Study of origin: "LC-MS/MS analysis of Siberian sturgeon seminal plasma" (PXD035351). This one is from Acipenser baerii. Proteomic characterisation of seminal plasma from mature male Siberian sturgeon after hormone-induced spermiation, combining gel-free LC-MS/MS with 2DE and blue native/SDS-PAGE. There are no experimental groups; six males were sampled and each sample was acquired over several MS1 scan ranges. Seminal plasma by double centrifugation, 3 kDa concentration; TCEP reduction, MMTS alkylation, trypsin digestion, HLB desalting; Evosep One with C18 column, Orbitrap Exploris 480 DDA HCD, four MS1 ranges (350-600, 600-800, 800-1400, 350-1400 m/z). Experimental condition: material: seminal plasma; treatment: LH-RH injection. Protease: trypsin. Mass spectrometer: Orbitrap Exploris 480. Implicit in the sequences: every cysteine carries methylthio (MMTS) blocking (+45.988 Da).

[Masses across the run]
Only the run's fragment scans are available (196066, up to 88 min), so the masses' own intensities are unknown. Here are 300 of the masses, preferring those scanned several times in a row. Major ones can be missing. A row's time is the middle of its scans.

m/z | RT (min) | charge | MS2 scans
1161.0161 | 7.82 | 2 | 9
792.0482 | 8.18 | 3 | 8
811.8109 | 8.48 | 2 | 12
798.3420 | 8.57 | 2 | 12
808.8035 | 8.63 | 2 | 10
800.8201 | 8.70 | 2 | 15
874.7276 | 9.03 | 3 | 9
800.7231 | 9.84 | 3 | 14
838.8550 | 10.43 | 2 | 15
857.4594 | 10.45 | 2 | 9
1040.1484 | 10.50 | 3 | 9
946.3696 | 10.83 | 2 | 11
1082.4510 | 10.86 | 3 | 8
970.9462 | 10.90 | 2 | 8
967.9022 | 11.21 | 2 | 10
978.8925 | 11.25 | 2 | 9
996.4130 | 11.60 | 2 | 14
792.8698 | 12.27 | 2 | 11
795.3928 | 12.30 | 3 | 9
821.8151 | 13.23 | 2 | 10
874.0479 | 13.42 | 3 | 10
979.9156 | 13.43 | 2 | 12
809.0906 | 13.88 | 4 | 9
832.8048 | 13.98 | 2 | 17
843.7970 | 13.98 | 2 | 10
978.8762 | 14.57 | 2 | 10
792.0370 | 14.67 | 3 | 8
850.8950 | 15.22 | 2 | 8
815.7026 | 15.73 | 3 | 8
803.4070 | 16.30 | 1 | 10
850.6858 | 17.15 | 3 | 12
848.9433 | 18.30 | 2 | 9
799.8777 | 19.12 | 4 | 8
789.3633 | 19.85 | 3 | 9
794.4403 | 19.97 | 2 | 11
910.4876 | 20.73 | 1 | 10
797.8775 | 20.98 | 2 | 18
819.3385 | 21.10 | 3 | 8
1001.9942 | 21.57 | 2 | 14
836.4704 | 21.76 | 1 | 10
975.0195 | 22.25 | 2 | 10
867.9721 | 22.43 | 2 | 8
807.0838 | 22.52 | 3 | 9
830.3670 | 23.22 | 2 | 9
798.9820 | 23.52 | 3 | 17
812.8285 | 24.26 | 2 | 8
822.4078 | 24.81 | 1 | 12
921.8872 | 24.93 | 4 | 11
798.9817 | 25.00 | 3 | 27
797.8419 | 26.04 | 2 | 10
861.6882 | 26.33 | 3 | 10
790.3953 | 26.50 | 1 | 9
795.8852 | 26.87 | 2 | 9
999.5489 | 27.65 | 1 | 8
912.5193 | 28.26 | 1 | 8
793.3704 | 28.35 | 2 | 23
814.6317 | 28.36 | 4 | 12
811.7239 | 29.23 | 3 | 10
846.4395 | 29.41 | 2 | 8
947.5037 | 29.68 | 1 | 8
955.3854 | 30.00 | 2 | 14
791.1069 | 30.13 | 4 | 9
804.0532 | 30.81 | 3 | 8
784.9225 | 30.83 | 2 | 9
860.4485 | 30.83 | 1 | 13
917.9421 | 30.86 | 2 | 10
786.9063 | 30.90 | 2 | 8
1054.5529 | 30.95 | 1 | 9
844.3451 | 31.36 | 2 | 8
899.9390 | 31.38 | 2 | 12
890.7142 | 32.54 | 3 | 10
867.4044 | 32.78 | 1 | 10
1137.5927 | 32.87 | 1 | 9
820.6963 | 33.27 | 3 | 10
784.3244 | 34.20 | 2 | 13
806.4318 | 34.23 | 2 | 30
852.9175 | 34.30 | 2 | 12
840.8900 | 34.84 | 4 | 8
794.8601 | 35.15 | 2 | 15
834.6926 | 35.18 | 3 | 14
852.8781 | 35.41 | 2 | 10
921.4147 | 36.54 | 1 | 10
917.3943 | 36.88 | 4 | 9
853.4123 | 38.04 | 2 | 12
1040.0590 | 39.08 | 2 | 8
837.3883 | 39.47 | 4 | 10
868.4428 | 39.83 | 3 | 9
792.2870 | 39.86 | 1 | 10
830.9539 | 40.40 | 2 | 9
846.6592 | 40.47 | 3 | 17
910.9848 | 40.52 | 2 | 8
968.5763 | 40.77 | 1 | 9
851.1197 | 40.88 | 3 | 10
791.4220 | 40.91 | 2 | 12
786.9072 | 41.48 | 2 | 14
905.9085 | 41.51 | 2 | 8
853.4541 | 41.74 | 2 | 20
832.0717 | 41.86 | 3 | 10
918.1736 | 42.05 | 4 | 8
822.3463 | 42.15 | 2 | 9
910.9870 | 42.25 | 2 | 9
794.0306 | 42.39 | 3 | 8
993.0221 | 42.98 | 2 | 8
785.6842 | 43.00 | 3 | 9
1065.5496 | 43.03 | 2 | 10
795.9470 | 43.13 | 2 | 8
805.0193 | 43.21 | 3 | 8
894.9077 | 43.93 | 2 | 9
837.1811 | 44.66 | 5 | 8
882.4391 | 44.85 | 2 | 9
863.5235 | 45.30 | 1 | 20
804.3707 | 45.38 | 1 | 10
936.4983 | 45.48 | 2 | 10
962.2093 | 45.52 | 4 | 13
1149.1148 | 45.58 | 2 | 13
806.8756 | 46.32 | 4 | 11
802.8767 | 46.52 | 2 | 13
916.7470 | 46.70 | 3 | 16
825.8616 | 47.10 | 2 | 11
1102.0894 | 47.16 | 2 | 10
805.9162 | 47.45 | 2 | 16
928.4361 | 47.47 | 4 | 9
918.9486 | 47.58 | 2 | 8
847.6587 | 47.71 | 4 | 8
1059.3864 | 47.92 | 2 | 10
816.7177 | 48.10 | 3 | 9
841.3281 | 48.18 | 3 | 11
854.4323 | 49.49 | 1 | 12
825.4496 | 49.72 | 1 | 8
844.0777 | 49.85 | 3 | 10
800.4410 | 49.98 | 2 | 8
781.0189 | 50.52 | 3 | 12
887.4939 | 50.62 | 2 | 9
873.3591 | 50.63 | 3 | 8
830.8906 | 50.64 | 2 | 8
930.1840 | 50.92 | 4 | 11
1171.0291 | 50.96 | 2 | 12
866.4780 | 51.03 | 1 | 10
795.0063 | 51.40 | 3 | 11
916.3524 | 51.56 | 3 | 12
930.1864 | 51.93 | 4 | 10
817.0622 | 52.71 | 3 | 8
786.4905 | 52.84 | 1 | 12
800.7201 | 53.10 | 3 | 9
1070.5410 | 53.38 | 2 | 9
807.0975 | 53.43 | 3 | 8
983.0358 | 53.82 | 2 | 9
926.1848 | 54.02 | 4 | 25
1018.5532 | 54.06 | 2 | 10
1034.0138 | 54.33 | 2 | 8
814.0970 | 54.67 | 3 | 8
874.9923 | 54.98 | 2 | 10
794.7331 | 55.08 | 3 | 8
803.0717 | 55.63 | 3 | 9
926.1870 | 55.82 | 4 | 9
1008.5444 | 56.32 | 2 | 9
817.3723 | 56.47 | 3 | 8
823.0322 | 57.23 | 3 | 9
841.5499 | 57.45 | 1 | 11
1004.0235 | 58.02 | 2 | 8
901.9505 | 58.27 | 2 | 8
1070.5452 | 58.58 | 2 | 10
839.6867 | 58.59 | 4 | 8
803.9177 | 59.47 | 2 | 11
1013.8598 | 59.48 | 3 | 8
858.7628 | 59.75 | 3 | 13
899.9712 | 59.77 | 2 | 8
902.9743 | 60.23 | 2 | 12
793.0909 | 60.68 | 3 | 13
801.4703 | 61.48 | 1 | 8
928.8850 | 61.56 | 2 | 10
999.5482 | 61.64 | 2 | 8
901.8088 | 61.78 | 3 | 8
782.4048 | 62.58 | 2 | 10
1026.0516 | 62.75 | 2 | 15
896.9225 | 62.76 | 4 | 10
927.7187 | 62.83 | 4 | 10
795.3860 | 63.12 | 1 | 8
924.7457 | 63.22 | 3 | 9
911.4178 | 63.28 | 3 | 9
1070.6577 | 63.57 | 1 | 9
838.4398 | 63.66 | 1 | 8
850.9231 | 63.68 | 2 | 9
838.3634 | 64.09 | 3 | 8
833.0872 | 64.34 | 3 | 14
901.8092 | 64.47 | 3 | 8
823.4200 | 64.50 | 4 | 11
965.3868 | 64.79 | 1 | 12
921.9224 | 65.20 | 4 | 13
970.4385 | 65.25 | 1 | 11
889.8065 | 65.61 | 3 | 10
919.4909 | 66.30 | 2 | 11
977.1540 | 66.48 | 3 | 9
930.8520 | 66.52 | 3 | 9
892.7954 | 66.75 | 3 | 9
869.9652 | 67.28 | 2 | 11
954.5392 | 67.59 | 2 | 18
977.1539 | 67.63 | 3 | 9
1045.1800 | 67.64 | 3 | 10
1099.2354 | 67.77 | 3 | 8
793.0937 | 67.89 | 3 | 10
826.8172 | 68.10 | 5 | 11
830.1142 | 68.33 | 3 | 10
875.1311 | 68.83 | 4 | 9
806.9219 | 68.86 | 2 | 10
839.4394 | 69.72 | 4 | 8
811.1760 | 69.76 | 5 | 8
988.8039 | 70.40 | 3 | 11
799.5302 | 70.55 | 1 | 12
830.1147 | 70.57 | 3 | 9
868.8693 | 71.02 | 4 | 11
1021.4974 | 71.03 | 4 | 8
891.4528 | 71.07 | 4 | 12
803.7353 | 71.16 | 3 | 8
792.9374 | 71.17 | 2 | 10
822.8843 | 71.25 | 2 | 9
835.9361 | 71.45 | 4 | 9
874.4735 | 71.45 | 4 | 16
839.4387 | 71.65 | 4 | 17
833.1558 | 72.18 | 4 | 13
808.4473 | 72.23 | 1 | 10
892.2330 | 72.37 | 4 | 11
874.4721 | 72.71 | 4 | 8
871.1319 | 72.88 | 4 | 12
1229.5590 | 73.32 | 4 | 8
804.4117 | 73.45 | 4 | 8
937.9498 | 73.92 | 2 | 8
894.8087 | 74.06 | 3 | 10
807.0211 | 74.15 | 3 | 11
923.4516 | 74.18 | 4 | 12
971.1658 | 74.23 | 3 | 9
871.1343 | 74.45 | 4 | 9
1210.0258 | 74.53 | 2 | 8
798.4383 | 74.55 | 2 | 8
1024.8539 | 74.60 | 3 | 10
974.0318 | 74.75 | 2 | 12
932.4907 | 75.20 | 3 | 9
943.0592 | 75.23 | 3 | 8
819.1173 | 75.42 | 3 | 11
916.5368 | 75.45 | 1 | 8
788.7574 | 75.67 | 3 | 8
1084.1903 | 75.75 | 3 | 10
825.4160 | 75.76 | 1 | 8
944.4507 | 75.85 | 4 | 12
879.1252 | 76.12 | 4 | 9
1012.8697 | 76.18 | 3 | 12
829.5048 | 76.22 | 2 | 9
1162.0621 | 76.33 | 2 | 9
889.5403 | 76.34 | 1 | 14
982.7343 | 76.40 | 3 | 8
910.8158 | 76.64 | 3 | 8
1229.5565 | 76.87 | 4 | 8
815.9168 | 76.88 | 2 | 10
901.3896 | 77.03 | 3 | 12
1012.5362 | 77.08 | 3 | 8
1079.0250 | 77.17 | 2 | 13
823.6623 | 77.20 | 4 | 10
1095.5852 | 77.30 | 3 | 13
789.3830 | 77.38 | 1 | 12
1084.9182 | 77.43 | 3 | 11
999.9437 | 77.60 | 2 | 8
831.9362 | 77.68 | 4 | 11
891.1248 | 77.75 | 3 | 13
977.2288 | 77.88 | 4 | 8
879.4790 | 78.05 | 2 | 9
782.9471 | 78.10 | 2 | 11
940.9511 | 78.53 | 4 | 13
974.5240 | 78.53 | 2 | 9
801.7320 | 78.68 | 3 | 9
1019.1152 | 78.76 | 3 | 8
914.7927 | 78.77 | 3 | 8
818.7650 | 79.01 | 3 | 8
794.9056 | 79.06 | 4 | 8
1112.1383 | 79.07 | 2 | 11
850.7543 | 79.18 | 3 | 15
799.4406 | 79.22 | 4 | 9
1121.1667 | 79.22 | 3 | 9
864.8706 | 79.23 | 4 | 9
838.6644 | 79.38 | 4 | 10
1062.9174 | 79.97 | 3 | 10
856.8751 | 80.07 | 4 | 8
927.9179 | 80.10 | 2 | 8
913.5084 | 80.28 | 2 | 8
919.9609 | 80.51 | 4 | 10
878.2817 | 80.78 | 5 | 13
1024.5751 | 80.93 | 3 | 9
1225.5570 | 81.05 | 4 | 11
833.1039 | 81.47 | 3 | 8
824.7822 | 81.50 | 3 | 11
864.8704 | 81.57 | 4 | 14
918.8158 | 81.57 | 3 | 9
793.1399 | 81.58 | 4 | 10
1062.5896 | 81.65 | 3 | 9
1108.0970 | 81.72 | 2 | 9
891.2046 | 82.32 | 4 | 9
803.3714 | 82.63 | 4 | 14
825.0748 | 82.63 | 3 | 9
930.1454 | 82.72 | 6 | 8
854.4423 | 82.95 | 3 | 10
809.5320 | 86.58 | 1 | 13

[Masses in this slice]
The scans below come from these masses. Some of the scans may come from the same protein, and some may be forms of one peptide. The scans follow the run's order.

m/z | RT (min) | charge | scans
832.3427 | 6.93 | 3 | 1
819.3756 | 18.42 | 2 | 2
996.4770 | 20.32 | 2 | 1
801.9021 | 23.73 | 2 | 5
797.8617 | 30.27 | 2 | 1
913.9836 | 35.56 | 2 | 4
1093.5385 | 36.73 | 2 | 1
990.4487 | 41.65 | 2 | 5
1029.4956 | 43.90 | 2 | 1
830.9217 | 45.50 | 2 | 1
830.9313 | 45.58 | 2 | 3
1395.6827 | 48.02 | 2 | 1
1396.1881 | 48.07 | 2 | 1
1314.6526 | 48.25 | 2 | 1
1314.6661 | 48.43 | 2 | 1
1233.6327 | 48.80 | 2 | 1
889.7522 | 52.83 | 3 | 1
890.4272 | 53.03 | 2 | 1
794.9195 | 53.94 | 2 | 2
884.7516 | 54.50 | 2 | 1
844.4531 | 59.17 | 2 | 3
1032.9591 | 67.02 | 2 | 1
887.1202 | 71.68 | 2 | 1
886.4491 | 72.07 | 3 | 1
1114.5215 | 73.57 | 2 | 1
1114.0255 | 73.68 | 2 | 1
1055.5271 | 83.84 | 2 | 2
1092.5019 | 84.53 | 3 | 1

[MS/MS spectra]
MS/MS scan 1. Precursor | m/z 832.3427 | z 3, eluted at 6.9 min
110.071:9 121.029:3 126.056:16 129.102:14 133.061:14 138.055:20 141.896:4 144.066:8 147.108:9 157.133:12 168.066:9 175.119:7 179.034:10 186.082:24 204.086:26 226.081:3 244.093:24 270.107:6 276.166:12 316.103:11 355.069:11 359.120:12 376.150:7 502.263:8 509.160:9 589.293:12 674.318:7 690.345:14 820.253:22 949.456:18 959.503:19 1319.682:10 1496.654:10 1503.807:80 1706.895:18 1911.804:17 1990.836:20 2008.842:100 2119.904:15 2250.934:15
Candidate: no confident match

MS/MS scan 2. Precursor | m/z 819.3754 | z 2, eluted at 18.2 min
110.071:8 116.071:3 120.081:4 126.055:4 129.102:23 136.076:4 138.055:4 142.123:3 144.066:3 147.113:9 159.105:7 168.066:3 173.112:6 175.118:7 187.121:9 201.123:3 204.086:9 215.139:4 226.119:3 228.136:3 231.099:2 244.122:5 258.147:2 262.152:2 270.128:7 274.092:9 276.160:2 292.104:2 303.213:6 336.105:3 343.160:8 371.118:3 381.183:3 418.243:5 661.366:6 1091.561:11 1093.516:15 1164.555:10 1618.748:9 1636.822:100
Candidate: LNDMASTEDGTLQSR
Probability correct: 99%
Other candidates: nothing close
From: Ran-binding protein 3 (EOD39_18098, A0A444V1V4, Acipenser ruthenus)
Peak assignments:
* 175.12 = y1
* 228.14 = b2
* 262.15 = y2
* 343.16 = b3
* 661.37 = y6
* 1093.52 = y10
* 1164.56 = y11

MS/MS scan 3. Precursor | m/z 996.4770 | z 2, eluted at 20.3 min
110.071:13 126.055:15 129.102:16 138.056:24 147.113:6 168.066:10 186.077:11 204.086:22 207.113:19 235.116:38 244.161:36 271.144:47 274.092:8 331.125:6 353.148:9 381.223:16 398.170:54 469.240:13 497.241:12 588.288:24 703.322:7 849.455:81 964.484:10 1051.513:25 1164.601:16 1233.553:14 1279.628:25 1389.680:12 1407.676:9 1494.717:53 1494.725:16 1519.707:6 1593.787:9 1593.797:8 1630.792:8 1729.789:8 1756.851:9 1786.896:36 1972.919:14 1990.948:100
Candidate: SFYVSQDLSDPNEKHPK with an M+1 precursor
Probability correct: 99%
Other candidates: nothing close
From: Glycogen debranching enzyme (EOD39_12702, A0A444UKG4, Acipenser ruthenus)
Peak assignments:
* 110.07 = imm H
* 129.10 = y1-18
* 147.11 = y1
* 207.11 = a2
* 235.12 = internal HP
* 331.13 = internal SQD
* 381.22 = y3
* 398.17 = b3
* 469.24 = internal PNEK
* 497.24 = b4
* 849.46 = y7
* 964.48 = y8
* 1051.51 = y9
* 1164.60 = y10
* 1279.63 = y11
* 1389.68 = y12-18
* 1407.68 = y12
* 1494.72 = y13
* 1593.79 = y14
* 1729.79 = b15-18
* 1756.85 = y15
* 1990.95 = precursor

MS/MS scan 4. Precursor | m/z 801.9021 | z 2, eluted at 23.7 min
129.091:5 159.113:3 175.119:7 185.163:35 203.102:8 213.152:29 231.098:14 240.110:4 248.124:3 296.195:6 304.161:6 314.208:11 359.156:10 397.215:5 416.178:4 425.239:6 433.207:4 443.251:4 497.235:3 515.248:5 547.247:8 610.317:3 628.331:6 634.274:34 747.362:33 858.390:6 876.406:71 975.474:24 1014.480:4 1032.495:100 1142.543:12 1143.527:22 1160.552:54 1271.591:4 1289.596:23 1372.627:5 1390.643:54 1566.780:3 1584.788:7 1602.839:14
Candidate: LVTEQGVELSNEER
Probability correct: 99%
Other candidates: nothing close
From: 14-3-3 protein beta/alpha-1 (EOD39_6415, A0A662YZF9, Acipenser ruthenus)
Peak assignments:
* 175.12 = y1
* 185.16 = a2
* 203.10 = internal TE-28
* 231.10 = internal TE
* 296.20 = b3-18
* 304.16 = y2
* 314.21 = b3
* 359.16 = internal TEQ
* 416.18 = y3-17
* 425.24 = b4-18
* 433.21 = y3
* 443.25 = b4
* 547.25 = y4
* 610.32 = b6-18
* 628.33 = b6
* 634.27 = y5
* 747.36 = y6
* 858.39 = y7-18
* 876.41 = y7
* 975.47 = y8
* 1014.48 = y9-18
* 1032.50 = y9
* 1142.54 = y10-18
* 1143.53 = y10-17
* 1160.55 = y10
* 1271.59 = y11-18
* 1289.60 = y11
* 1372.63 = y12-18
* 1390.64 = y12

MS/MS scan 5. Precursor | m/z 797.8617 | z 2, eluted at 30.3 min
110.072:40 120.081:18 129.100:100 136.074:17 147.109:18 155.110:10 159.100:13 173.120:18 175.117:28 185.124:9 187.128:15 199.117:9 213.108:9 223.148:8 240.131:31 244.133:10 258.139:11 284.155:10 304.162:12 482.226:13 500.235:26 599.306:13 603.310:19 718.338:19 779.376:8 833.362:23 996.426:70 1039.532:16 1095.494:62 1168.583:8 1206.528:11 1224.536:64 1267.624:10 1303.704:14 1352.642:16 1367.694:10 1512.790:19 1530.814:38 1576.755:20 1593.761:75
Candidate: (+42.01)-AEKEVYDDAVEER
Probability correct: 99%
Other candidates: nothing close
From: Histone-binding protein RBBP7 (EOD39_11267, A0A662YUL3, Acipenser ruthenus)
Peak assignments:
* 136.07 = imm Y
* 175.12 = y1
* 304.16 = y2
* 482.23 = b4-18
* 500.24 = b4
* 599.31 = b5
* 603.31 = y5
* 718.34 = y6
* 833.36 = y7
* 996.43 = y8
* 1095.49 = y9
* 1206.53 = y10-18
* 1224.54 = y10
* 1352.64 = y11

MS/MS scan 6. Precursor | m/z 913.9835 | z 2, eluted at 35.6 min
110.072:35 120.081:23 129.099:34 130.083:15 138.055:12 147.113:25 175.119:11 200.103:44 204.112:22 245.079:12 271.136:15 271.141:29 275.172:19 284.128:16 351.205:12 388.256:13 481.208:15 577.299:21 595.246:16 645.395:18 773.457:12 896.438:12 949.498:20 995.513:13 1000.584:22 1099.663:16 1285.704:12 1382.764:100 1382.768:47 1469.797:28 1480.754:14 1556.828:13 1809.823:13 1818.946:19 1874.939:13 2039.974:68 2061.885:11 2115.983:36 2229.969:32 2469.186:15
Candidate: AQASSPGEVNLQSGIIAGK
Probability correct: 99%
Other candidates: nothing close
From: Glycogen debranching enzyme (EOD39_12702, A0A444UKG4, Acipenser ruthenus)
Peak assignments:
* 147.11 = y1
* 200.10 = b2
* 271.14 = b3
* 275.17 = y3
* 388.26 = y4
* 645.40 = y7
* 773.46 = y8
* 1000.58 = y10
* 1285.70 = y13
* 1382.76 = y14
* 1469.80 = y15
* 1556.83 = y16

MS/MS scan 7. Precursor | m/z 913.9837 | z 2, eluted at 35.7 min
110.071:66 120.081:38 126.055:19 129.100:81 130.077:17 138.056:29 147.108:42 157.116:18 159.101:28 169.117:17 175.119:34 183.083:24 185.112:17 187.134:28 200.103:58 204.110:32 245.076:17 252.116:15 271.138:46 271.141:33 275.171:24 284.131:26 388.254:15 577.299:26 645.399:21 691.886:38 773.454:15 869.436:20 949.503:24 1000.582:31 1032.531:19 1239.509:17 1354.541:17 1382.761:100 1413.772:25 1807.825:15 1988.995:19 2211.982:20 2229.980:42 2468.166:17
The same precursor as scan 6 and at about the same time. Shared peaks include scan 6's b2, b3, y3, y4, y7, y8, y10 and y14.
Candidate: AQASSPGEVNLQSGIIAGK
Probability correct: 90%
Other candidates: nothing close
From: Glycogen debranching enzyme (EOD39_12702, A0A444UKG4, Acipenser ruthenus)
Peak assignments:
* 200.10 = b2
* 271.14 = b3
* 275.17 = y3
* 388.25 = y4
* 645.40 = y7
* 691.89 = y14^2
* 773.45 = y8
* 1000.58 = y10
* 1382.76 = y14

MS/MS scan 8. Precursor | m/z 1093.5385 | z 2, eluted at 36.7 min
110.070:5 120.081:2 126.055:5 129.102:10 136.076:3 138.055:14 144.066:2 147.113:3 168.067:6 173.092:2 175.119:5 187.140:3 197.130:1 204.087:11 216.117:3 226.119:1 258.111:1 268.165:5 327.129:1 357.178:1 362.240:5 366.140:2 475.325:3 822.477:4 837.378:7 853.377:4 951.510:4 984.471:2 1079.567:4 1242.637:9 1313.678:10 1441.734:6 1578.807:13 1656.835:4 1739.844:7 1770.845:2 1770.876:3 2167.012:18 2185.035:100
Candidate: ATIENSQQAYQEAFEISKK with an M+1 precursor
Probability correct: 95%
Other candidates: ATIEN(+0.98)SQQAYQEAFEISKK (prob. 5%)
Deamidation and a 13C precursor both add about 1 Da.
From: 14-3-3 protein beta/alpha-1 (EOD39_6415, A0A662YZF9, Acipenser ruthenus)
Peak assignments (top candidate):
* 120.08 = imm F
* 129.10 = y1-18
* 136.08 = imm Y
* 147.11 = y1
* 173.09 = b2
* 268.17 = b3-18
* 357.18 = internal IEN
* 362.24 = y3
* 475.33 = y4
* 822.48 = y7
* 951.51 = y8
* 1079.57 = y9
* 1242.64 = y10
* 1313.68 = y11
* 1441.73 = y12
* 1656.84 = y14
* 1770.88 = y15

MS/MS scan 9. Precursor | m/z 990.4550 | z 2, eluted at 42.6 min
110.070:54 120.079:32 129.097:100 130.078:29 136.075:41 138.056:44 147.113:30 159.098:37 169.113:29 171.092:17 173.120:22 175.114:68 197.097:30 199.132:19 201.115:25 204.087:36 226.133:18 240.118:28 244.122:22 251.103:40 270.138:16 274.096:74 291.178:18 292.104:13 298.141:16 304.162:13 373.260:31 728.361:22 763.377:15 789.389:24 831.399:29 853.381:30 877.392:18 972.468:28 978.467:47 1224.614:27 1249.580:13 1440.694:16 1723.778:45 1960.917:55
Candidate: QQPAESDFVFGQNVEER
Probability correct: 90%
Other candidates: nothing close
From: Ran-binding protein 3 (EOD39_18098, A0A444V1V4, Acipenser ruthenus)
Peak assignments:
* 120.08 = imm F
* 304.16 = y2
* 831.40 = y7
* 978.47 = y8
* 1224.61 = y10

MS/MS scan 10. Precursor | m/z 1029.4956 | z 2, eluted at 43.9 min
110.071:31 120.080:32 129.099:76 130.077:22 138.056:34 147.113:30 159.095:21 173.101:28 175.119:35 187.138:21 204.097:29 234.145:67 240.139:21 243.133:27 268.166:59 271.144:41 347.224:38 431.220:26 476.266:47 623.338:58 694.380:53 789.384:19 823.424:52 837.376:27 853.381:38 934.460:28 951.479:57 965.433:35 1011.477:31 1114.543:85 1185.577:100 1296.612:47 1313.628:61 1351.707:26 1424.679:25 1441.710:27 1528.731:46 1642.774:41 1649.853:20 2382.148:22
Candidate: ATIENSQQAYQEAFEISK with an M+1 precursor
Probability correct: 99%
Other candidates: nothing close
From: 14-3-3 protein beta/alpha-1 (EOD39_6415, A0A662YZF9, Acipenser ruthenus)
Peak assignments:
* 120.08 = imm F
* 147.11 = y1
* 234.15 = y2
* 243.13 = internal IE
* 268.17 = b3-18
* 347.22 = y3
* 476.27 = y4
* 623.34 = y5
* 694.38 = y6
* 823.42 = y7
* 934.46 = y8-17
* 951.48 = y8
* 1114.54 = y9
* 1185.58 = y10
* 1296.61 = y11-17
* 1313.63 = y11
* 1424.68 = y12-17
* 1441.71 = y12
* 1528.73 = y13
* 1642.77 = y14

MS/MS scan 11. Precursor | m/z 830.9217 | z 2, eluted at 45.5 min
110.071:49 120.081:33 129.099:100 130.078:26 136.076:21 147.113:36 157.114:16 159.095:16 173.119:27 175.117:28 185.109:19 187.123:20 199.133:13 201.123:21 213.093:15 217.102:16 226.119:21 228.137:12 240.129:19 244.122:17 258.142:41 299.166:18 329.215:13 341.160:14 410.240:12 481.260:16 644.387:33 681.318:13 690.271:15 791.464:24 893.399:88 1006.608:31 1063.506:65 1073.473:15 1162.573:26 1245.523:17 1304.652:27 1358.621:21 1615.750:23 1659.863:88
Candidate: SLGVAAVGLPDQYADGK
Probability correct: 90%
Other candidates: nothing close
From: Glycine N-methyltransferase (EOD39_0423, A0A444U515, Acipenser ruthenus)
Peak assignments:
* 136.08 = imm Y
* 147.11 = y1
* 201.12 = b2
* 258.14 = b3
* 410.24 = b5-18
* 681.32 = y6
* 690.27 = internal PDQYAD
* 893.40 = y8
* 1063.51 = y10
* 1162.57 = y11
* 1304.65 = y13

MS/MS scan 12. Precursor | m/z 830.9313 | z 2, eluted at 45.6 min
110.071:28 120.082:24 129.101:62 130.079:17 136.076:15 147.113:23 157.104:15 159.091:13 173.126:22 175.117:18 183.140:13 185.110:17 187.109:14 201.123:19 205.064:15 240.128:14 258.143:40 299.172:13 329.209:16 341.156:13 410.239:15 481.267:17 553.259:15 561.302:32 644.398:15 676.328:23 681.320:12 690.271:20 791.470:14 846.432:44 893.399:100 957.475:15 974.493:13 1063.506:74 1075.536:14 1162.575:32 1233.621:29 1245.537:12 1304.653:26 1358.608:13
Same precursor as scan 11 and at about the same time. Shared peaks include scan 11's b2, b3, y1, y6, y8, y10, y11 and y13.
Candidate: SLGVAAVGLPDQYADGK
Probability correct: 99%
Other candidates: nothing close
From: Glycine N-methyltransferase (EOD39_0423, A0A444U515, Acipenser ruthenus)
Peak assignments:
* 129.10 = y1-18
* 136.08 = imm Y
* 147.11 = y1
* 173.13 = a2
* 187.11 = y2-17
* 201.12 = b2
* 258.14 = b3
* 299.17 = internal GVAA
* 410.24 = b5-18
* 553.26 = y5
* 681.32 = y6
* 690.27 = internal PDQYAD
* 893.40 = y8
* 1063.51 = y10
* 1162.58 = y11
* 1233.62 = y12
* 1304.65 = y13

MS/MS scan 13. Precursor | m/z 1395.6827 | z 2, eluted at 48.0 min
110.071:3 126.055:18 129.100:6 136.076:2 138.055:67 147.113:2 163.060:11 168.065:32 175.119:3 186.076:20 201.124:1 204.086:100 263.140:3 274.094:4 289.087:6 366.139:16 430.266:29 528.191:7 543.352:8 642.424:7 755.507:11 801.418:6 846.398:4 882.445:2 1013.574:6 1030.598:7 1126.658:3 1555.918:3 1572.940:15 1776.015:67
Candidate: VYIN(+1216.42)QTVIVIPVSK with an M+1 precursor
Probability correct: 90%
Other candidates: nothing close
From: Leucine-rich repeat-containing protein 37A-like (AOXY_G4482, A0AAD8LN80, Acipenser oxyrinchus)
Peak assignments:
* 136.08 = imm Y
* 138.06 = oxonium HexNAc fragment
* 147.11 = y1
* 168.07 = oxonium HexNAc-2H2O
* 186.08 = oxonium HexNAc-H2O
* 201.12 = internal TV
* 204.09 = oxonium HexNAc
* 263.14 = b2
* 366.14 = oxonium HexHexNAc
* 430.27 = y4
* 528.19 = oxonium Hex2HexNAc
* 543.35 = y5
* 642.42 = y6
* 755.51 = y7
* 801.42 = b7-17
* 1013.57 = b9-17
* 1030.60 = b9
* 1126.66 = b10-17
* 1572.94 = Y0
* 1776.02 = Y1

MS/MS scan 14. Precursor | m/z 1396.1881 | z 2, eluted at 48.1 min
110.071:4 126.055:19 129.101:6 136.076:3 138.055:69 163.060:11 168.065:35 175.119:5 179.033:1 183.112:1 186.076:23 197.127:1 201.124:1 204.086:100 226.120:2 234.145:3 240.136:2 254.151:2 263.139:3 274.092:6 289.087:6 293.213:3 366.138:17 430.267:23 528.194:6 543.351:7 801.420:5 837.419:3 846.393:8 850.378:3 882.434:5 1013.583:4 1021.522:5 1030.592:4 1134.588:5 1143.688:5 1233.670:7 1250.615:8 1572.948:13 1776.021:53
Candidate: VYIN(+1216.42)QTVIVIPVSK with an M+2 precursor
Probability correct: 90%
Other candidates: nothing close
From: Leucine-rich repeat-containing protein 37A-like (AOXY_G4482, A0AAD8LN80, Acipenser oxyrinchus)
Peak assignments:
* 129.10 = y1-18
* 136.08 = imm Y
* 138.06 = oxonium HexNAc fragment
* 168.07 = oxonium HexNAc-2H2O
* 183.11 = internal TV-18
* 186.08 = oxonium HexNAc-H2O
* 197.13 = internal PV
* 201.12 = internal TV
* 204.09 = oxonium HexNAc
* 234.15 = y2
* 263.14 = b2
* 366.14 = oxonium HexHexNAc
* 430.27 = y4
* 528.19 = oxonium Hex2HexNAc
* 543.35 = y5
* 801.42 = b7-17
* 1030.59 = b9
* 1143.69 = b10
* 1572.95 = Y0
* 1776.02 = Y1

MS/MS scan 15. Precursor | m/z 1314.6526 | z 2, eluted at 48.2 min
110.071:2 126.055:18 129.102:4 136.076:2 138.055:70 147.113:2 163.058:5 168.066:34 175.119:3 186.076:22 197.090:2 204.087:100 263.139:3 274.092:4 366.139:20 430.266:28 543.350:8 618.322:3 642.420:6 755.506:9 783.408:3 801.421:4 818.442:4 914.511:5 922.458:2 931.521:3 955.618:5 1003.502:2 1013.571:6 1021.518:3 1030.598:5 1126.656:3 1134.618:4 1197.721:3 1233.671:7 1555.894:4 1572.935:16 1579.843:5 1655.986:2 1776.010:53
Candidate: VYIN(+1054.37)QTVIVIPVSK with an M+1 precursor
Probability correct: 90%
Other candidates: nothing close
From: Leucine-rich repeat-containing protein 37A-like (AOXY_G4482, A0AAD8LN80, Acipenser oxyrinchus)
Peak assignments:
* 129.10 = y1-18
* 136.08 = imm Y
* 138.06 = oxonium HexNAc fragment
* 147.11 = y1
* 168.07 = oxonium HexNAc-2H2O
* 186.08 = oxonium HexNAc-H2O
* 204.09 = oxonium HexNAc
* 263.14 = b2
* 366.14 = oxonium HexHexNAc
* 430.27 = y4
* 543.35 = y5
* 618.32 = b5
* 642.42 = y6
* 755.51 = y7
* 801.42 = b7-17
* 818.44 = b7
* 931.52 = b8
* 955.62 = y9
* 1013.57 = b9-17
* 1030.60 = b9
* 1126.66 = b10-17
* 1197.72 = y11
* 1572.94 = Y0
* 1776.01 = Y1

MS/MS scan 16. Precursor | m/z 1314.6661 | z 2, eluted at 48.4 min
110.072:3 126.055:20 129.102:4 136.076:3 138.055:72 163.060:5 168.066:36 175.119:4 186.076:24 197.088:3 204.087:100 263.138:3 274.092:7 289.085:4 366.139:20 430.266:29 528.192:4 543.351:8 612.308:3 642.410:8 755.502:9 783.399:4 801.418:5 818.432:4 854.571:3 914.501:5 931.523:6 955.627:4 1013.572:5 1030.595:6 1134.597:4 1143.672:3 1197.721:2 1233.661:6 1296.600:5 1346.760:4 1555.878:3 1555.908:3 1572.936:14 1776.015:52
Candidate: VYINQTVIVIPVSK plus an N-glycan near 1054 Da; its composition is open, taking the precursor as the M+1 isotope peak
Probability correct: 90%
Other candidates: nothing close
From: Leucine-rich repeat-containing protein 37A-like (AOXY_G4482, A0AAD8LN80, Acipenser oxyrinchus)
Peak assignments:
* 129.10 = y1-18
* 136.08 = imm Y
* 138.06 = oxonium HexNAc fragment
* 168.07 = oxonium HexNAc-2H2O
* 186.08 = oxonium HexNAc-H2O
* 204.09 = oxonium HexNAc
* 263.14 = b2
* 366.14 = oxonium HexHexNAc
* 430.27 = y4
* 528.19 = oxonium Hex2HexNAc
* 543.35 = y5
* 642.41 = y6
* 755.50 = y7
* 801.42 = b7-17
* 818.43 = b7
* 854.57 = y8
* 914.50 = b8-17
* 931.52 = b8
* 955.63 = y9
* 1013.57 = b9-17
* 1030.60 = b9
* 1143.67 = b10
* 1197.72 = y11
* 1572.94 = Y0
* 1776.02 = Y1

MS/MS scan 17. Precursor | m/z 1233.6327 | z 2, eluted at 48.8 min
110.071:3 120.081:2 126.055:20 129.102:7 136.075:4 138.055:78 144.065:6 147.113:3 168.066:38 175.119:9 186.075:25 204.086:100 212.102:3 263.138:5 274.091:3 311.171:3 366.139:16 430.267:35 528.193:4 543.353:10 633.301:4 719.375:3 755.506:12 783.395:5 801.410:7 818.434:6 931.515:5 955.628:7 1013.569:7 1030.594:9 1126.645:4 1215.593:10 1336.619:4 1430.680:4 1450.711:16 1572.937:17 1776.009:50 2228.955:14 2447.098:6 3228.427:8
Candidate: VYIN(+892.32)QTVIVIPVSK with an M+1 precursor
Probability correct: 90%
Other candidates: nothing close
From: Leucine-rich repeat-containing protein 37A-like (AOXY_G4482, A0AAD8LN80, Acipenser oxyrinchus)
Peak assignments:
* 129.10 = y1-18
* 136.08 = imm Y
* 138.06 = oxonium HexNAc fragment
* 144.07 = oxonium HexNAc fragment
* 147.11 = y1
* 168.07 = oxonium HexNAc-2H2O
* 186.08 = oxonium HexNAc-H2O
* 204.09 = oxonium HexNAc
* 263.14 = b2
* 366.14 = oxonium HexHexNAc
* 430.27 = y4
* 528.19 = oxonium Hex2HexNAc
* 543.35 = y5
* 719.38 = b6
* 755.51 = y7
* 801.41 = b7-17
* 818.43 = b7
* 931.52 = b8
* 955.63 = y9
* 1013.57 = b9-17
* 1030.59 = b9
* 1126.65 = b10-17
* 1572.94 = Y0
* 1776.01 = Y1

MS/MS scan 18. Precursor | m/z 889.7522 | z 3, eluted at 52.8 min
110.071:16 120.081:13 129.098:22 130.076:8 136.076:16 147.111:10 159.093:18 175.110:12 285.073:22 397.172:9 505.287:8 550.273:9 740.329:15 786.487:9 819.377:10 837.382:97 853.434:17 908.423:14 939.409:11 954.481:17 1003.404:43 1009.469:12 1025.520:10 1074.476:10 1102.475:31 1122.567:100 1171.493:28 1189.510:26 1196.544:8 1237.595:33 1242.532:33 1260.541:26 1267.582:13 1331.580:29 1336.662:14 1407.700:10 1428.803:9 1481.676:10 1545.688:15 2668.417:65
Candidate: HM(+15.99)RDEGFNVSAAVDPATGFVFGGNR
Probability correct: 90%
Other candidates: nothing close
From: Glycogen debranching enzyme (EOD39_12702, A0A444UKG4, Acipenser ruthenus)
Peak assignments:
* 110.07 = imm H
* 120.08 = imm F
* 550.27 = y5
* 853.43 = y8
* 939.41 = b8-64
* 954.48 = y9
* 1003.40 = b8
* 1025.52 = y10
* 1074.48 = a9
* 1102.48 = b9
* 1122.57 = y11
* 1171.49 = b10-18
* 1189.51 = b10
* 1196.54 = b11-64
* 1237.60 = y12
* 1242.53 = b11-18
* 1260.54 = b11
* 1267.58 = b12-64
* 1331.58 = b12
* 1336.66 = y13
* 1407.70 = y14
* 1481.68 = b14-64
* 1545.69 = b14

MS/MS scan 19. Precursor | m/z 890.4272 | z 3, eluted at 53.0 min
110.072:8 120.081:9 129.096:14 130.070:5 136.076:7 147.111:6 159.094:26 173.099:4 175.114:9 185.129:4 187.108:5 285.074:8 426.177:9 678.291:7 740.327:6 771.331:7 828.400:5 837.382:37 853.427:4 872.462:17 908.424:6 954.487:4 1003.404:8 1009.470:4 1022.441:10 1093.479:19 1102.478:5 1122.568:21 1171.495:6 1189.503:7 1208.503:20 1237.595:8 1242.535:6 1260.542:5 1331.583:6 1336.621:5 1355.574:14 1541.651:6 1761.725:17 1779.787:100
Candidate: HM(+15.99)RDEGFNVSAAVDPATGFVFGGNR with an M+2 precursor
Probability correct: 85%
Other candidates: nothing close
From: Glycogen debranching enzyme (EOD39_12702, A0A444UKG4, Acipenser ruthenus)
Peak assignments:
* 110.07 = imm H
* 120.08 = imm F
* 678.29 = b6-64
* 853.43 = y8
* 954.49 = y9
* 1003.40 = b8
* 1102.48 = b9
* 1122.57 = y11
* 1171.50 = b10-18
* 1189.50 = b10
* 1237.60 = y12
* 1242.54 = b11-18
* 1260.54 = b11
* 1331.58 = b12

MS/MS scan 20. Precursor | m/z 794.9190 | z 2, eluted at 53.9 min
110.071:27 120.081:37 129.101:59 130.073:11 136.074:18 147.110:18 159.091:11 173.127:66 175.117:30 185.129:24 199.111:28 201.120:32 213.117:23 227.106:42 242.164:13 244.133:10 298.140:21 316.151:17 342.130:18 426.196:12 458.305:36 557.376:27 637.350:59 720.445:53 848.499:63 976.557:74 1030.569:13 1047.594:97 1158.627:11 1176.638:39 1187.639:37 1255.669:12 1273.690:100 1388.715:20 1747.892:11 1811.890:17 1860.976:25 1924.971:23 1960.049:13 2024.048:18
Candidate: SLDPEAQQYVGLLR
Probability correct: 99%
Other candidates: nothing close
From: Glycogen debranching enzyme (EOD39_12702, A0A444UKG4, Acipenser ruthenus)
Peak assignments:
* 136.07 = imm Y
* 173.13 = a2
* 175.12 = y1
* 201.12 = b2
* 298.14 = b3-18
* 316.15 = b3
* 342.13 = internal DPE
* 426.20 = internal PEAQ
* 458.31 = y4
* 557.38 = y5
* 637.35 = y11^2
* 720.45 = y6
* 848.50 = y7
* 976.56 = y8
* 1030.57 = y9-17
* 1047.59 = y9
* 1158.63 = y10-18
* 1176.64 = y10
* 1255.67 = y11-18
* 1273.69 = y11
* 1388.72 = y12

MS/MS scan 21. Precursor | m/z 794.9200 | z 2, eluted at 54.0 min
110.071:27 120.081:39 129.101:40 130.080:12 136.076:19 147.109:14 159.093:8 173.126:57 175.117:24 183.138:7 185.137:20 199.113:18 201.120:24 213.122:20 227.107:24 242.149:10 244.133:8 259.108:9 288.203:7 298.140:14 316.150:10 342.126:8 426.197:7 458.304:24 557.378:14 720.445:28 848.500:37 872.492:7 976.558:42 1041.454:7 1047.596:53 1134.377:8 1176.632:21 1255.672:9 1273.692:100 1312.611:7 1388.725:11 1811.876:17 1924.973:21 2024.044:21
Same precursor as scan 20 and at about the same time. The peaks in common include that scan's y5, y6, y7, y8, y9, y10, y11 and y12.
Candidate: SLDPEAQQYVGLLR
Probability correct: 99%
Other candidates: nothing close
From: Glycogen debranching enzyme (EOD39_12702, A0A444UKG4, Acipenser ruthenus)
Peak assignments:
* 136.08 = imm Y
* 173.13 = a2
* 175.12 = y1
* 201.12 = b2
* 288.20 = y2
* 298.14 = b3-18
* 316.15 = b3
* 426.20 = internal PEAQ
* 458.30 = y4
* 557.38 = y5
* 720.45 = y6
* 848.50 = y7
* 976.56 = y8
* 1047.60 = y9
* 1176.63 = y10
* 1255.67 = y11-18
* 1273.69 = y11
* 1388.73 = y12

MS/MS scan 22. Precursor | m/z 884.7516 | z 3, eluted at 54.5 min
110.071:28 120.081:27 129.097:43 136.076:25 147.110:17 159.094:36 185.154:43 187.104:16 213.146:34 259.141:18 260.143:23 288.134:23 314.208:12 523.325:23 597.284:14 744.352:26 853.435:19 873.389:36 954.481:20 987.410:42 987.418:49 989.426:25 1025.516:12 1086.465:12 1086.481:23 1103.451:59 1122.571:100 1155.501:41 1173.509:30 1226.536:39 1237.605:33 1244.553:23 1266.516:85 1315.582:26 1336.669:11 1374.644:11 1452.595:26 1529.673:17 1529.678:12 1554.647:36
Candidate: HMRDEGFNVSAAVDPATGFVFGGNR with an M+1 precursor
Probability correct: 90%
Other candidates: nothing close
From: Glycogen debranching enzyme (EOD39_12702, A0A444UKG4, Acipenser ruthenus)
Peak assignments:
* 110.07 = imm H
* 120.08 = imm F
* 853.44 = y8
* 954.48 = y9
* 987.41 = b8
* 1025.52 = y10
* 1086.48 = b9
* 1122.57 = y11
* 1155.50 = b10-18
* 1173.51 = b10
* 1226.54 = b11-18
* 1237.61 = y12
* 1244.55 = b11
* 1315.58 = b12
* 1336.67 = y13
* 1529.68 = b14

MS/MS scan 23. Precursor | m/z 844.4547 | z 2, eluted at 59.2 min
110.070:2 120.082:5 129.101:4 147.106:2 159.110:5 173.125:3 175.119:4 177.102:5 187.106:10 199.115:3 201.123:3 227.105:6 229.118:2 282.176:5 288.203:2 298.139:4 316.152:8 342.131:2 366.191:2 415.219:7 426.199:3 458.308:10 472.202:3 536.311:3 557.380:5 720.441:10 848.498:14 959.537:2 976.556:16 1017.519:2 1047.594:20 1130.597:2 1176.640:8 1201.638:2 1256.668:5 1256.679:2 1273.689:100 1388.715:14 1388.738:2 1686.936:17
Compared with scan 21, the neutral mass is about 99.07 Da heavier. Recurring here: that scan's y5, y6, y7, y8, y9, y10, y11 and y12. Shifted by that mass: that scan's b3 to 415.22 (b4 here).
Candidate: VSLDPEAQQYVGLLR
Probability correct: 99%
Other candidates: nothing close
From: Glycogen debranching enzyme (EOD39_12702, A0A444UKG4, Acipenser ruthenus)
Peak assignments:
* 175.12 = y1
* 187.11 = b2
* 201.12 = internal SL
* 227.11 = internal PE
* 229.12 = internal LD
* 288.20 = y2
* 298.14 = internal PEA
* 316.15 = internal SLD
* 342.13 = internal DPE
* 415.22 = b4
* 426.20 = internal PEAQ
* 458.31 = y4
* 557.38 = y5
* 720.44 = y6
* 848.50 = y7
* 959.54 = y8-17
* 976.56 = y8
* 1047.59 = y9
* 1176.64 = y10
* 1256.67 = y11-17
* 1273.69 = y11
* 1388.72 = y12

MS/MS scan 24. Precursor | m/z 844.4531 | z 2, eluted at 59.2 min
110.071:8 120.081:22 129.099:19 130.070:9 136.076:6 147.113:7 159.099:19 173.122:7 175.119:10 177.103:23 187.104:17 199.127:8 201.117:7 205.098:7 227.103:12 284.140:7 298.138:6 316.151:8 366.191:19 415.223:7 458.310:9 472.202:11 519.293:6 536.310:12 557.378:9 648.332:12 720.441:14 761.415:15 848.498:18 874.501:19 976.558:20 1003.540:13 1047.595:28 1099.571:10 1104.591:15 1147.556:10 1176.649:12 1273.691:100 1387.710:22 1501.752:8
The same precursor as scan 23 and at about the same time. Recurring here: scan 23's y4, y5, y6, y7, y8, y9, y10 and y11.
Candidate: VSLDPEAQQYVGLLR
Probability correct: 99%
Other candidates: nothing close
From: Glycogen debranching enzyme (EOD39_12702, A0A444UKG4, Acipenser ruthenus)
Peak assignments:
* 136.08 = imm Y
* 175.12 = y1
* 227.10 = internal PE
* 298.14 = internal PEA
* 316.15 = internal SLD
* 415.22 = b4
* 458.31 = y4
* 557.38 = y5
* 720.44 = y6
* 848.50 = y7
* 976.56 = y8
* 1047.60 = y9
* 1176.65 = y10
* 1273.69 = y11
Probably mixed in: WDGPETELIESAVSR/2 at m/z 844.91, with y6 648.33, y7 761.42, y8 874.50, y9 1003.54, y10 1104.59, y13 1387.71

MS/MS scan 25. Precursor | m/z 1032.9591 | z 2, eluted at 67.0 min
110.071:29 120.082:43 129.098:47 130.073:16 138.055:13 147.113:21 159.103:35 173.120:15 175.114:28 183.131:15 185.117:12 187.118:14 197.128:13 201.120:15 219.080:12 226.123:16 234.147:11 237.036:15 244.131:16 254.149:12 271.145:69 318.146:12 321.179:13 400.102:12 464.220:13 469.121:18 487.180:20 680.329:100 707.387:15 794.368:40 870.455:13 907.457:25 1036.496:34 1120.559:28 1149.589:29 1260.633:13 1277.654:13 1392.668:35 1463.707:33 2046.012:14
Candidate: SCYSLADQLELNPDFSSK with an M+2 precursor
Probability correct: 99%
Other candidates: nothing close
From: Glycogen debranching enzyme (EOD39_12702, A0A444UKG4, Acipenser ruthenus)
Peak assignments:
* 120.08 = imm F
* 147.11 = y1
* 234.15 = y2
* 237.04 = b2
* 321.18 = y3
* 400.10 = b3
* 469.12 = b4-18
* 680.33 = y6
* 794.37 = y7
* 907.46 = y8
* 1036.50 = y9
* 1149.59 = y10
* 1260.63 = y11-17
* 1277.65 = y11
* 1392.67 = y12
* 1463.71 = y13

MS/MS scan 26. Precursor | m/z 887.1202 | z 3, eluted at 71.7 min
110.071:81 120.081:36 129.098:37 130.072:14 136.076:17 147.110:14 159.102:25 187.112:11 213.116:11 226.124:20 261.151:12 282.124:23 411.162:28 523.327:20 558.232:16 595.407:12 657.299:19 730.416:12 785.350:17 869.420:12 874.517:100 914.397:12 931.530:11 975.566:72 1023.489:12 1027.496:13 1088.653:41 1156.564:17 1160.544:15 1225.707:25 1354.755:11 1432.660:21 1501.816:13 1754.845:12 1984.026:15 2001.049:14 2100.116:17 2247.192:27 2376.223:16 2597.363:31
Candidate: GSHEFVQEIEFEHLTPGSVIVFR with an M+2 precursor
Probability correct: 99%
Other candidates: nothing close
From: a variant or close relative of Glycogen debranching enzyme (EOD39_12702, A0A444UKG4, Acipenser ruthenus)
Peak assignments:
* 110.07 = imm H
* 120.08 = imm F
* 282.12 = b3
* 411.16 = b4
* 558.23 = b5
* 657.30 = b6
* 785.35 = b7
* 874.52 = y8
* 914.40 = b8
* 975.57 = y9
* 1027.50 = b9
* 1088.65 = y10
* 1225.71 = y11
* 1354.76 = y12
* 1432.66 = b12
* 1501.82 = y13
* 1984.03 = y17-17
* 2001.05 = y17
* 2100.12 = y18
* 2247.19 = y19
* 2376.22 = y20

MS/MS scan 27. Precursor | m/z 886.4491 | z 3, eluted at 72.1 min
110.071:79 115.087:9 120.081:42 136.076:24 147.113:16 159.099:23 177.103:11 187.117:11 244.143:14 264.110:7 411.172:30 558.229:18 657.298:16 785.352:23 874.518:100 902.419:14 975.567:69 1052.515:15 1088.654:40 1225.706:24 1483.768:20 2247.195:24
Candidate: GSHEFVQEIEFEHLTPGSVIVFR
Probability correct: 90%
Other candidates: nothing close
From: a variant or close relative of Glycogen debranching enzyme (EOD39_12702, A0A444UKG4, Acipenser ruthenus)
Peak assignments:
* 110.07 = imm H
* 120.08 = imm F
* 264.11 = b3-18
* 558.23 = b5
* 657.30 = b6
* 785.35 = b7
* 874.52 = y8
* 975.57 = y9
* 1088.65 = y10
* 1225.71 = y11
* 2247.20 = y19

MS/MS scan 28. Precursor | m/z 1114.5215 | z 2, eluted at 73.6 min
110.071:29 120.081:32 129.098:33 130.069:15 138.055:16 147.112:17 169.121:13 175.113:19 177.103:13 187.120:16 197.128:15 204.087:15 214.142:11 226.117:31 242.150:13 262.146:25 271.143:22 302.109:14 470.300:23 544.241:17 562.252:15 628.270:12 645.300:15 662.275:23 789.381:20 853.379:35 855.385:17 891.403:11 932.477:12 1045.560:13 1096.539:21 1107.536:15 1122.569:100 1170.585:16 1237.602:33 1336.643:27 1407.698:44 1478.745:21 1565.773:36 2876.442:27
Candidate: DEGFNVSAAVDPATGFVFGGNR with an M+1 precursor
Probability correct: 90%
Other candidates: nothing close
From: Glycogen debranching enzyme (EOD39_12702, A0A444UKG4, Acipenser ruthenus)
Peak assignments:
* 120.08 = imm F
* 242.15 = internal AAV
* 662.28 = b6
* 1122.57 = y11
* 1237.60 = y12
* 1336.64 = y13
* 1407.70 = y14
* 1478.75 = y15
* 1565.77 = y16

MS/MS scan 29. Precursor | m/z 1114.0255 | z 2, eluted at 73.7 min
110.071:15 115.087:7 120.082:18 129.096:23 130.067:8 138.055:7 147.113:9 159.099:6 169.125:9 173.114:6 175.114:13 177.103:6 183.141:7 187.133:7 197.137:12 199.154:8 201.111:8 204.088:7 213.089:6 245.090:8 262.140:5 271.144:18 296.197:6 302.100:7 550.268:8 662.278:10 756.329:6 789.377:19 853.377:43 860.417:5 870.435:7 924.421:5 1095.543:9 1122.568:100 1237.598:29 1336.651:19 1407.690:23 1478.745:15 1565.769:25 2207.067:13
Against scan 18, this peptide measures about 440.20 Da lighter. The peaks in common include scan 18's y5, y11, y12, y13 and y14. Moved by the same mass: that scan's b9 to 662.28 (b6 here).
Candidate: DEGFNVSAAVDPATGFVFGGNR
Probability correct: 90%
Other candidates: nothing close
From: Glycogen debranching enzyme (EOD39_12702, A0A444UKG4, Acipenser ruthenus)
Peak assignments:
* 120.08 = imm F
* 213.09 = internal DP
* 302.10 = b3
* 550.27 = y5
* 662.28 = b6
* 1122.57 = y11
* 1237.60 = y12
* 1336.65 = y13
* 1407.69 = y14
* 1478.75 = y15
* 1565.77 = y16

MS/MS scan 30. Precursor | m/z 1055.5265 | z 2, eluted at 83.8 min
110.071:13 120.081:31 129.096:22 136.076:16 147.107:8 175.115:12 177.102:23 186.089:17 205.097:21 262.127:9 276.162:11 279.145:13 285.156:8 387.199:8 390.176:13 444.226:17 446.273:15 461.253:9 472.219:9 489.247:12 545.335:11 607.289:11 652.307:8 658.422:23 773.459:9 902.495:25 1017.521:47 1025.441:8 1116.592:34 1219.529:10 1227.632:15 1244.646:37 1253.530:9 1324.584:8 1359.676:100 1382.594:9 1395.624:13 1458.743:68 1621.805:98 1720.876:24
Candidate: GFGQVYVDQVDEDIVAVTR
Probability correct: 99%
Other candidates: nothing close
From: Glycogen debranching enzyme (EOD39_12702, A0A444UKG4, Acipenser ruthenus)
Peak assignments:
* 120.08 = imm F
* 136.08 = imm Y
* 177.10 = a2
* 205.10 = b2
* 276.16 = y2
* 285.16 = internal GQV
* 390.18 = b4
* 446.27 = y4
* 461.25 = a5
* 472.22 = b5-17
* 489.25 = b5
* 545.34 = y5
* 652.31 = b6
* 658.42 = y6
* 773.46 = y7
* 902.50 = y8
* 1017.52 = y9
* 1116.59 = y10
* 1227.63 = y11-17
* 1244.65 = y11
* 1359.68 = y12
* 1458.74 = y13
* 1621.81 = y14
* 1720.88 = y15

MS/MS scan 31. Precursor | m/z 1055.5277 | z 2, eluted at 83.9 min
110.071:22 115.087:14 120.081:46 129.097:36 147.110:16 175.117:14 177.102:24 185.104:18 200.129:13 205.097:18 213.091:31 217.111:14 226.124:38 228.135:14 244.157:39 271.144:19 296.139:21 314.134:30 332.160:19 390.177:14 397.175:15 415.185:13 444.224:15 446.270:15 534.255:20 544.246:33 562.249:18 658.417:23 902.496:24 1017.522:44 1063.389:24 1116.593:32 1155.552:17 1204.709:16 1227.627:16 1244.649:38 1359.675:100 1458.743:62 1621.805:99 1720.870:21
Same precursor as scan 30 and at about the same time. Recurring here: scan 30's y8, y9, y10, y11, y12, y13, y14 and y15.
Candidate: GFGQVYVDQVDEDIVAVTR
Probability correct: 99%
Other candidates: nothing close
From: Glycogen debranching enzyme (EOD39_12702, A0A444UKG4, Acipenser ruthenus)
Peak assignments:
* 120.08 = imm F
* 175.12 = y1
* 177.10 = a2
* 205.10 = b2
* 228.14 = internal QV
* 390.18 = b4
* 446.27 = y4
* 902.50 = y8
* 1017.52 = y9
* 1116.59 = y10
* 1227.63 = y11-17
* 1244.65 = y11
* 1359.68 = y12
* 1458.74 = y13
* 1621.81 = y14
* 1720.87 = y15

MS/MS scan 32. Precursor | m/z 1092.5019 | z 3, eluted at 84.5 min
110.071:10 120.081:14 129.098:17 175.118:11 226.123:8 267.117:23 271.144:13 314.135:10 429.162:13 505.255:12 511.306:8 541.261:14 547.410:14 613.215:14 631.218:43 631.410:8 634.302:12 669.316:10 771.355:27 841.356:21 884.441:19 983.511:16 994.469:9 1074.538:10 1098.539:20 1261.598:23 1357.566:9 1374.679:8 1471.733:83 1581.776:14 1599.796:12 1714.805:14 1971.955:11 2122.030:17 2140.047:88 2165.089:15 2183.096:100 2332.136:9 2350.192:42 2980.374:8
Candidate: MYPTDDSDPLPAGTVDQPLYDVIHEAMQR with an M+1 precursor
Probability correct: 99%
Other candidates: nothing close
From: Glycogen debranching enzyme (EOD39_12702, A0A444UKG4, Acipenser ruthenus) (or a close relative)
Peak assignments:
* 110.07 = imm H
* 175.12 = y1
* 267.12 = a2
* 314.14 = internal PTD
* 429.16 = internal PTDD
* 505.26 = y4
* 541.26 = y9-17^2
* 631.22 = internal PTDDSD
* 634.30 = y5
* 771.36 = y6
* 884.44 = y7
* 983.51 = y8
* 1098.54 = y9
* 1261.60 = y10
* 1374.68 = y11
* 1471.73 = y12
* 1581.78 = y13-18
* 1599.80 = y13
* 1714.81 = y14
* 1971.96 = y17
* 2122.03 = y19-18
* 2140.05 = y19
* 2350.19 = y21
* 2980.37 = y27

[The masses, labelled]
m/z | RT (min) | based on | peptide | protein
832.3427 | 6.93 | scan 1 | unlabelled | -
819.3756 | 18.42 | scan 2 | LNDMASTEDGTLQSR | Ran-binding protein 3 (A0A444V1V4)
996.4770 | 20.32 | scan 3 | SFYVSQDLSDPNEKHPK with an M+1 precursor | Glycogen debranching enzyme (A0A444UKG4)
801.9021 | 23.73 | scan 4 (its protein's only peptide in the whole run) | LVTEQGVELSNEER | 14-3-3 protein beta/alpha-1 (A0A662YZF9) (rests on one peptide)
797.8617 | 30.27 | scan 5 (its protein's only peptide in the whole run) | (+42.01)-AEKEVYDDAVEER | Histone-binding protein RBBP7 (A0A662YUL3) (rests on one peptide)
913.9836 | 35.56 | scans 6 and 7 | AQASSPGEVNLQSGIIAGK | Glycogen debranching enzyme (A0A444UKG4)
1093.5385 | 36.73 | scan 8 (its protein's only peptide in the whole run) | ATIENSQQAYQEAFEISKK with an M+1 precursor | 14-3-3 protein beta/alpha-1 (A0A662YZF9) (rests on one peptide)
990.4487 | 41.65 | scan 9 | QQPAESDFVFGQNVEER | Ran-binding protein 3 (A0A444V1V4)
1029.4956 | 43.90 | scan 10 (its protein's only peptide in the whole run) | ATIENSQQAYQEAFEISK with an M+1 precursor | 14-3-3 protein beta/alpha-1 (A0A662YZF9) (rests on one peptide)
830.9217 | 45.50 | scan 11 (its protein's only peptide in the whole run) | SLGVAAVGLPDQYADGK | Glycine N-methyltransferase (A0A444U515) (rests on one peptide)
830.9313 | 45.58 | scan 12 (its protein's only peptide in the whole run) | SLGVAAVGLPDQYADGK | Glycine N-methyltransferase (A0A444U515) (rests on one peptide)
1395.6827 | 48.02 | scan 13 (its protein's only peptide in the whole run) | VYIN(+1216.42)QTVIVIPVSK with an M+1 precursor | Leucine-rich repeat-containing protein 37A-like (A0AAD8LN80) (rests on one peptide)
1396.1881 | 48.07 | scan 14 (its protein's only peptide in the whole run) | VYIN(+1216.42)QTVIVIPVSK with an M+2 precursor | Leucine-rich repeat-containing protein 37A-like (A0AAD8LN80) (rests on one peptide)
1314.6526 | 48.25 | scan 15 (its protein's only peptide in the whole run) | VYIN(+1054.37)QTVIVIPVSK with an M+1 precursor | Leucine-rich repeat-containing protein 37A-like (A0AAD8LN80) (rests on one peptide)
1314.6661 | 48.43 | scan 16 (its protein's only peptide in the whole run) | VYINQTVIVIPVSK plus an N-glycan near 1054 Da; its composition is open, taking the precursor as the M+1 isotope peak | Leucine-rich repeat-containing protein 37A-like (A0AAD8LN80) (rests on one peptide)
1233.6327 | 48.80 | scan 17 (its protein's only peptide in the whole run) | VYIN(+892.32)QTVIVIPVSK with an M+1 precursor | Leucine-rich repeat-containing protein 37A-like (A0AAD8LN80) (rests on one peptide)
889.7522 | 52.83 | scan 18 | HM(+15.99)RDEGFNVSAAVDPATGFVFGGNR | Glycogen debranching enzyme (A0A444UKG4)
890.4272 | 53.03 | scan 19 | HM(+15.99)RDEGFNVSAAVDPATGFVFGGNR with an M+2 precursor | Glycogen debranching enzyme (A0A444UKG4)
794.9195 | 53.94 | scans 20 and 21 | SLDPEAQQYVGLLR | Glycogen debranching enzyme (A0A444UKG4)
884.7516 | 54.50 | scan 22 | HMRDEGFNVSAAVDPATGFVFGGNR with an M+1 precursor | Glycogen debranching enzyme (A0A444UKG4)
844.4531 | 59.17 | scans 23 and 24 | VSLDPEAQQYVGLLR | Glycogen debranching enzyme (A0A444UKG4)
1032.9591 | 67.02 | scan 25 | SCYSLADQLELNPDFSSK with an M+2 precursor | Glycogen debranching enzyme (A0A444UKG4)
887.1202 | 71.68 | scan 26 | GSHEFVQEIEFEHLTPGSVIVFR with an M+2 precursor | a variant or close relative of Glycogen debranching enzyme (A0A444UKG4)
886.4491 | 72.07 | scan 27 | GSHEFVQEIEFEHLTPGSVIVFR | a variant or close relative of Glycogen debranching enzyme (A0A444UKG4)
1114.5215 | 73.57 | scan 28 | DEGFNVSAAVDPATGFVFGGNR with an M+1 precursor | Glycogen debranching enzyme (A0A444UKG4)
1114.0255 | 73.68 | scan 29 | DEGFNVSAAVDPATGFVFGGNR | Glycogen debranching enzyme (A0A444UKG4)
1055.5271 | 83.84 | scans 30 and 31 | GFGQVYVDQVDEDIVAVTR | Glycogen debranching enzyme (A0A444UKG4)
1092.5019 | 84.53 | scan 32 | MYPTDDSDPLPAGTVDQPLYDVIHEAMQR with an M+1 precursor | Glycogen debranching enzyme (A0A444UKG4) (or a close relative)

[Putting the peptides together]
- Scans 2 and 9: 2 peptides of Ran-binding protein 3 (EOD39_18098, A0A444V1V4, Acipenser ruthenus). These scans cover residues 224-240 and 403-417 of its 542 residues.
- Scans 3, 6, 7, 18, 19, 20, 21, 22, 23, 24, 25, 26, 27, 28, 29, 30, 31 and 32: 10 peptides of Glycogen debranching enzyme (EOD39_12702, A0A444UKG4, Acipenser ruthenus) or of its close relatives.
- Scans 4, 8 and 10: 3 peptides of 14-3-3 protein beta/alpha-1 (EOD39_6415, A0A662YZF9, Acipenser ruthenus). These scans cover residues 28-41 and 140-158 of its 245 residues.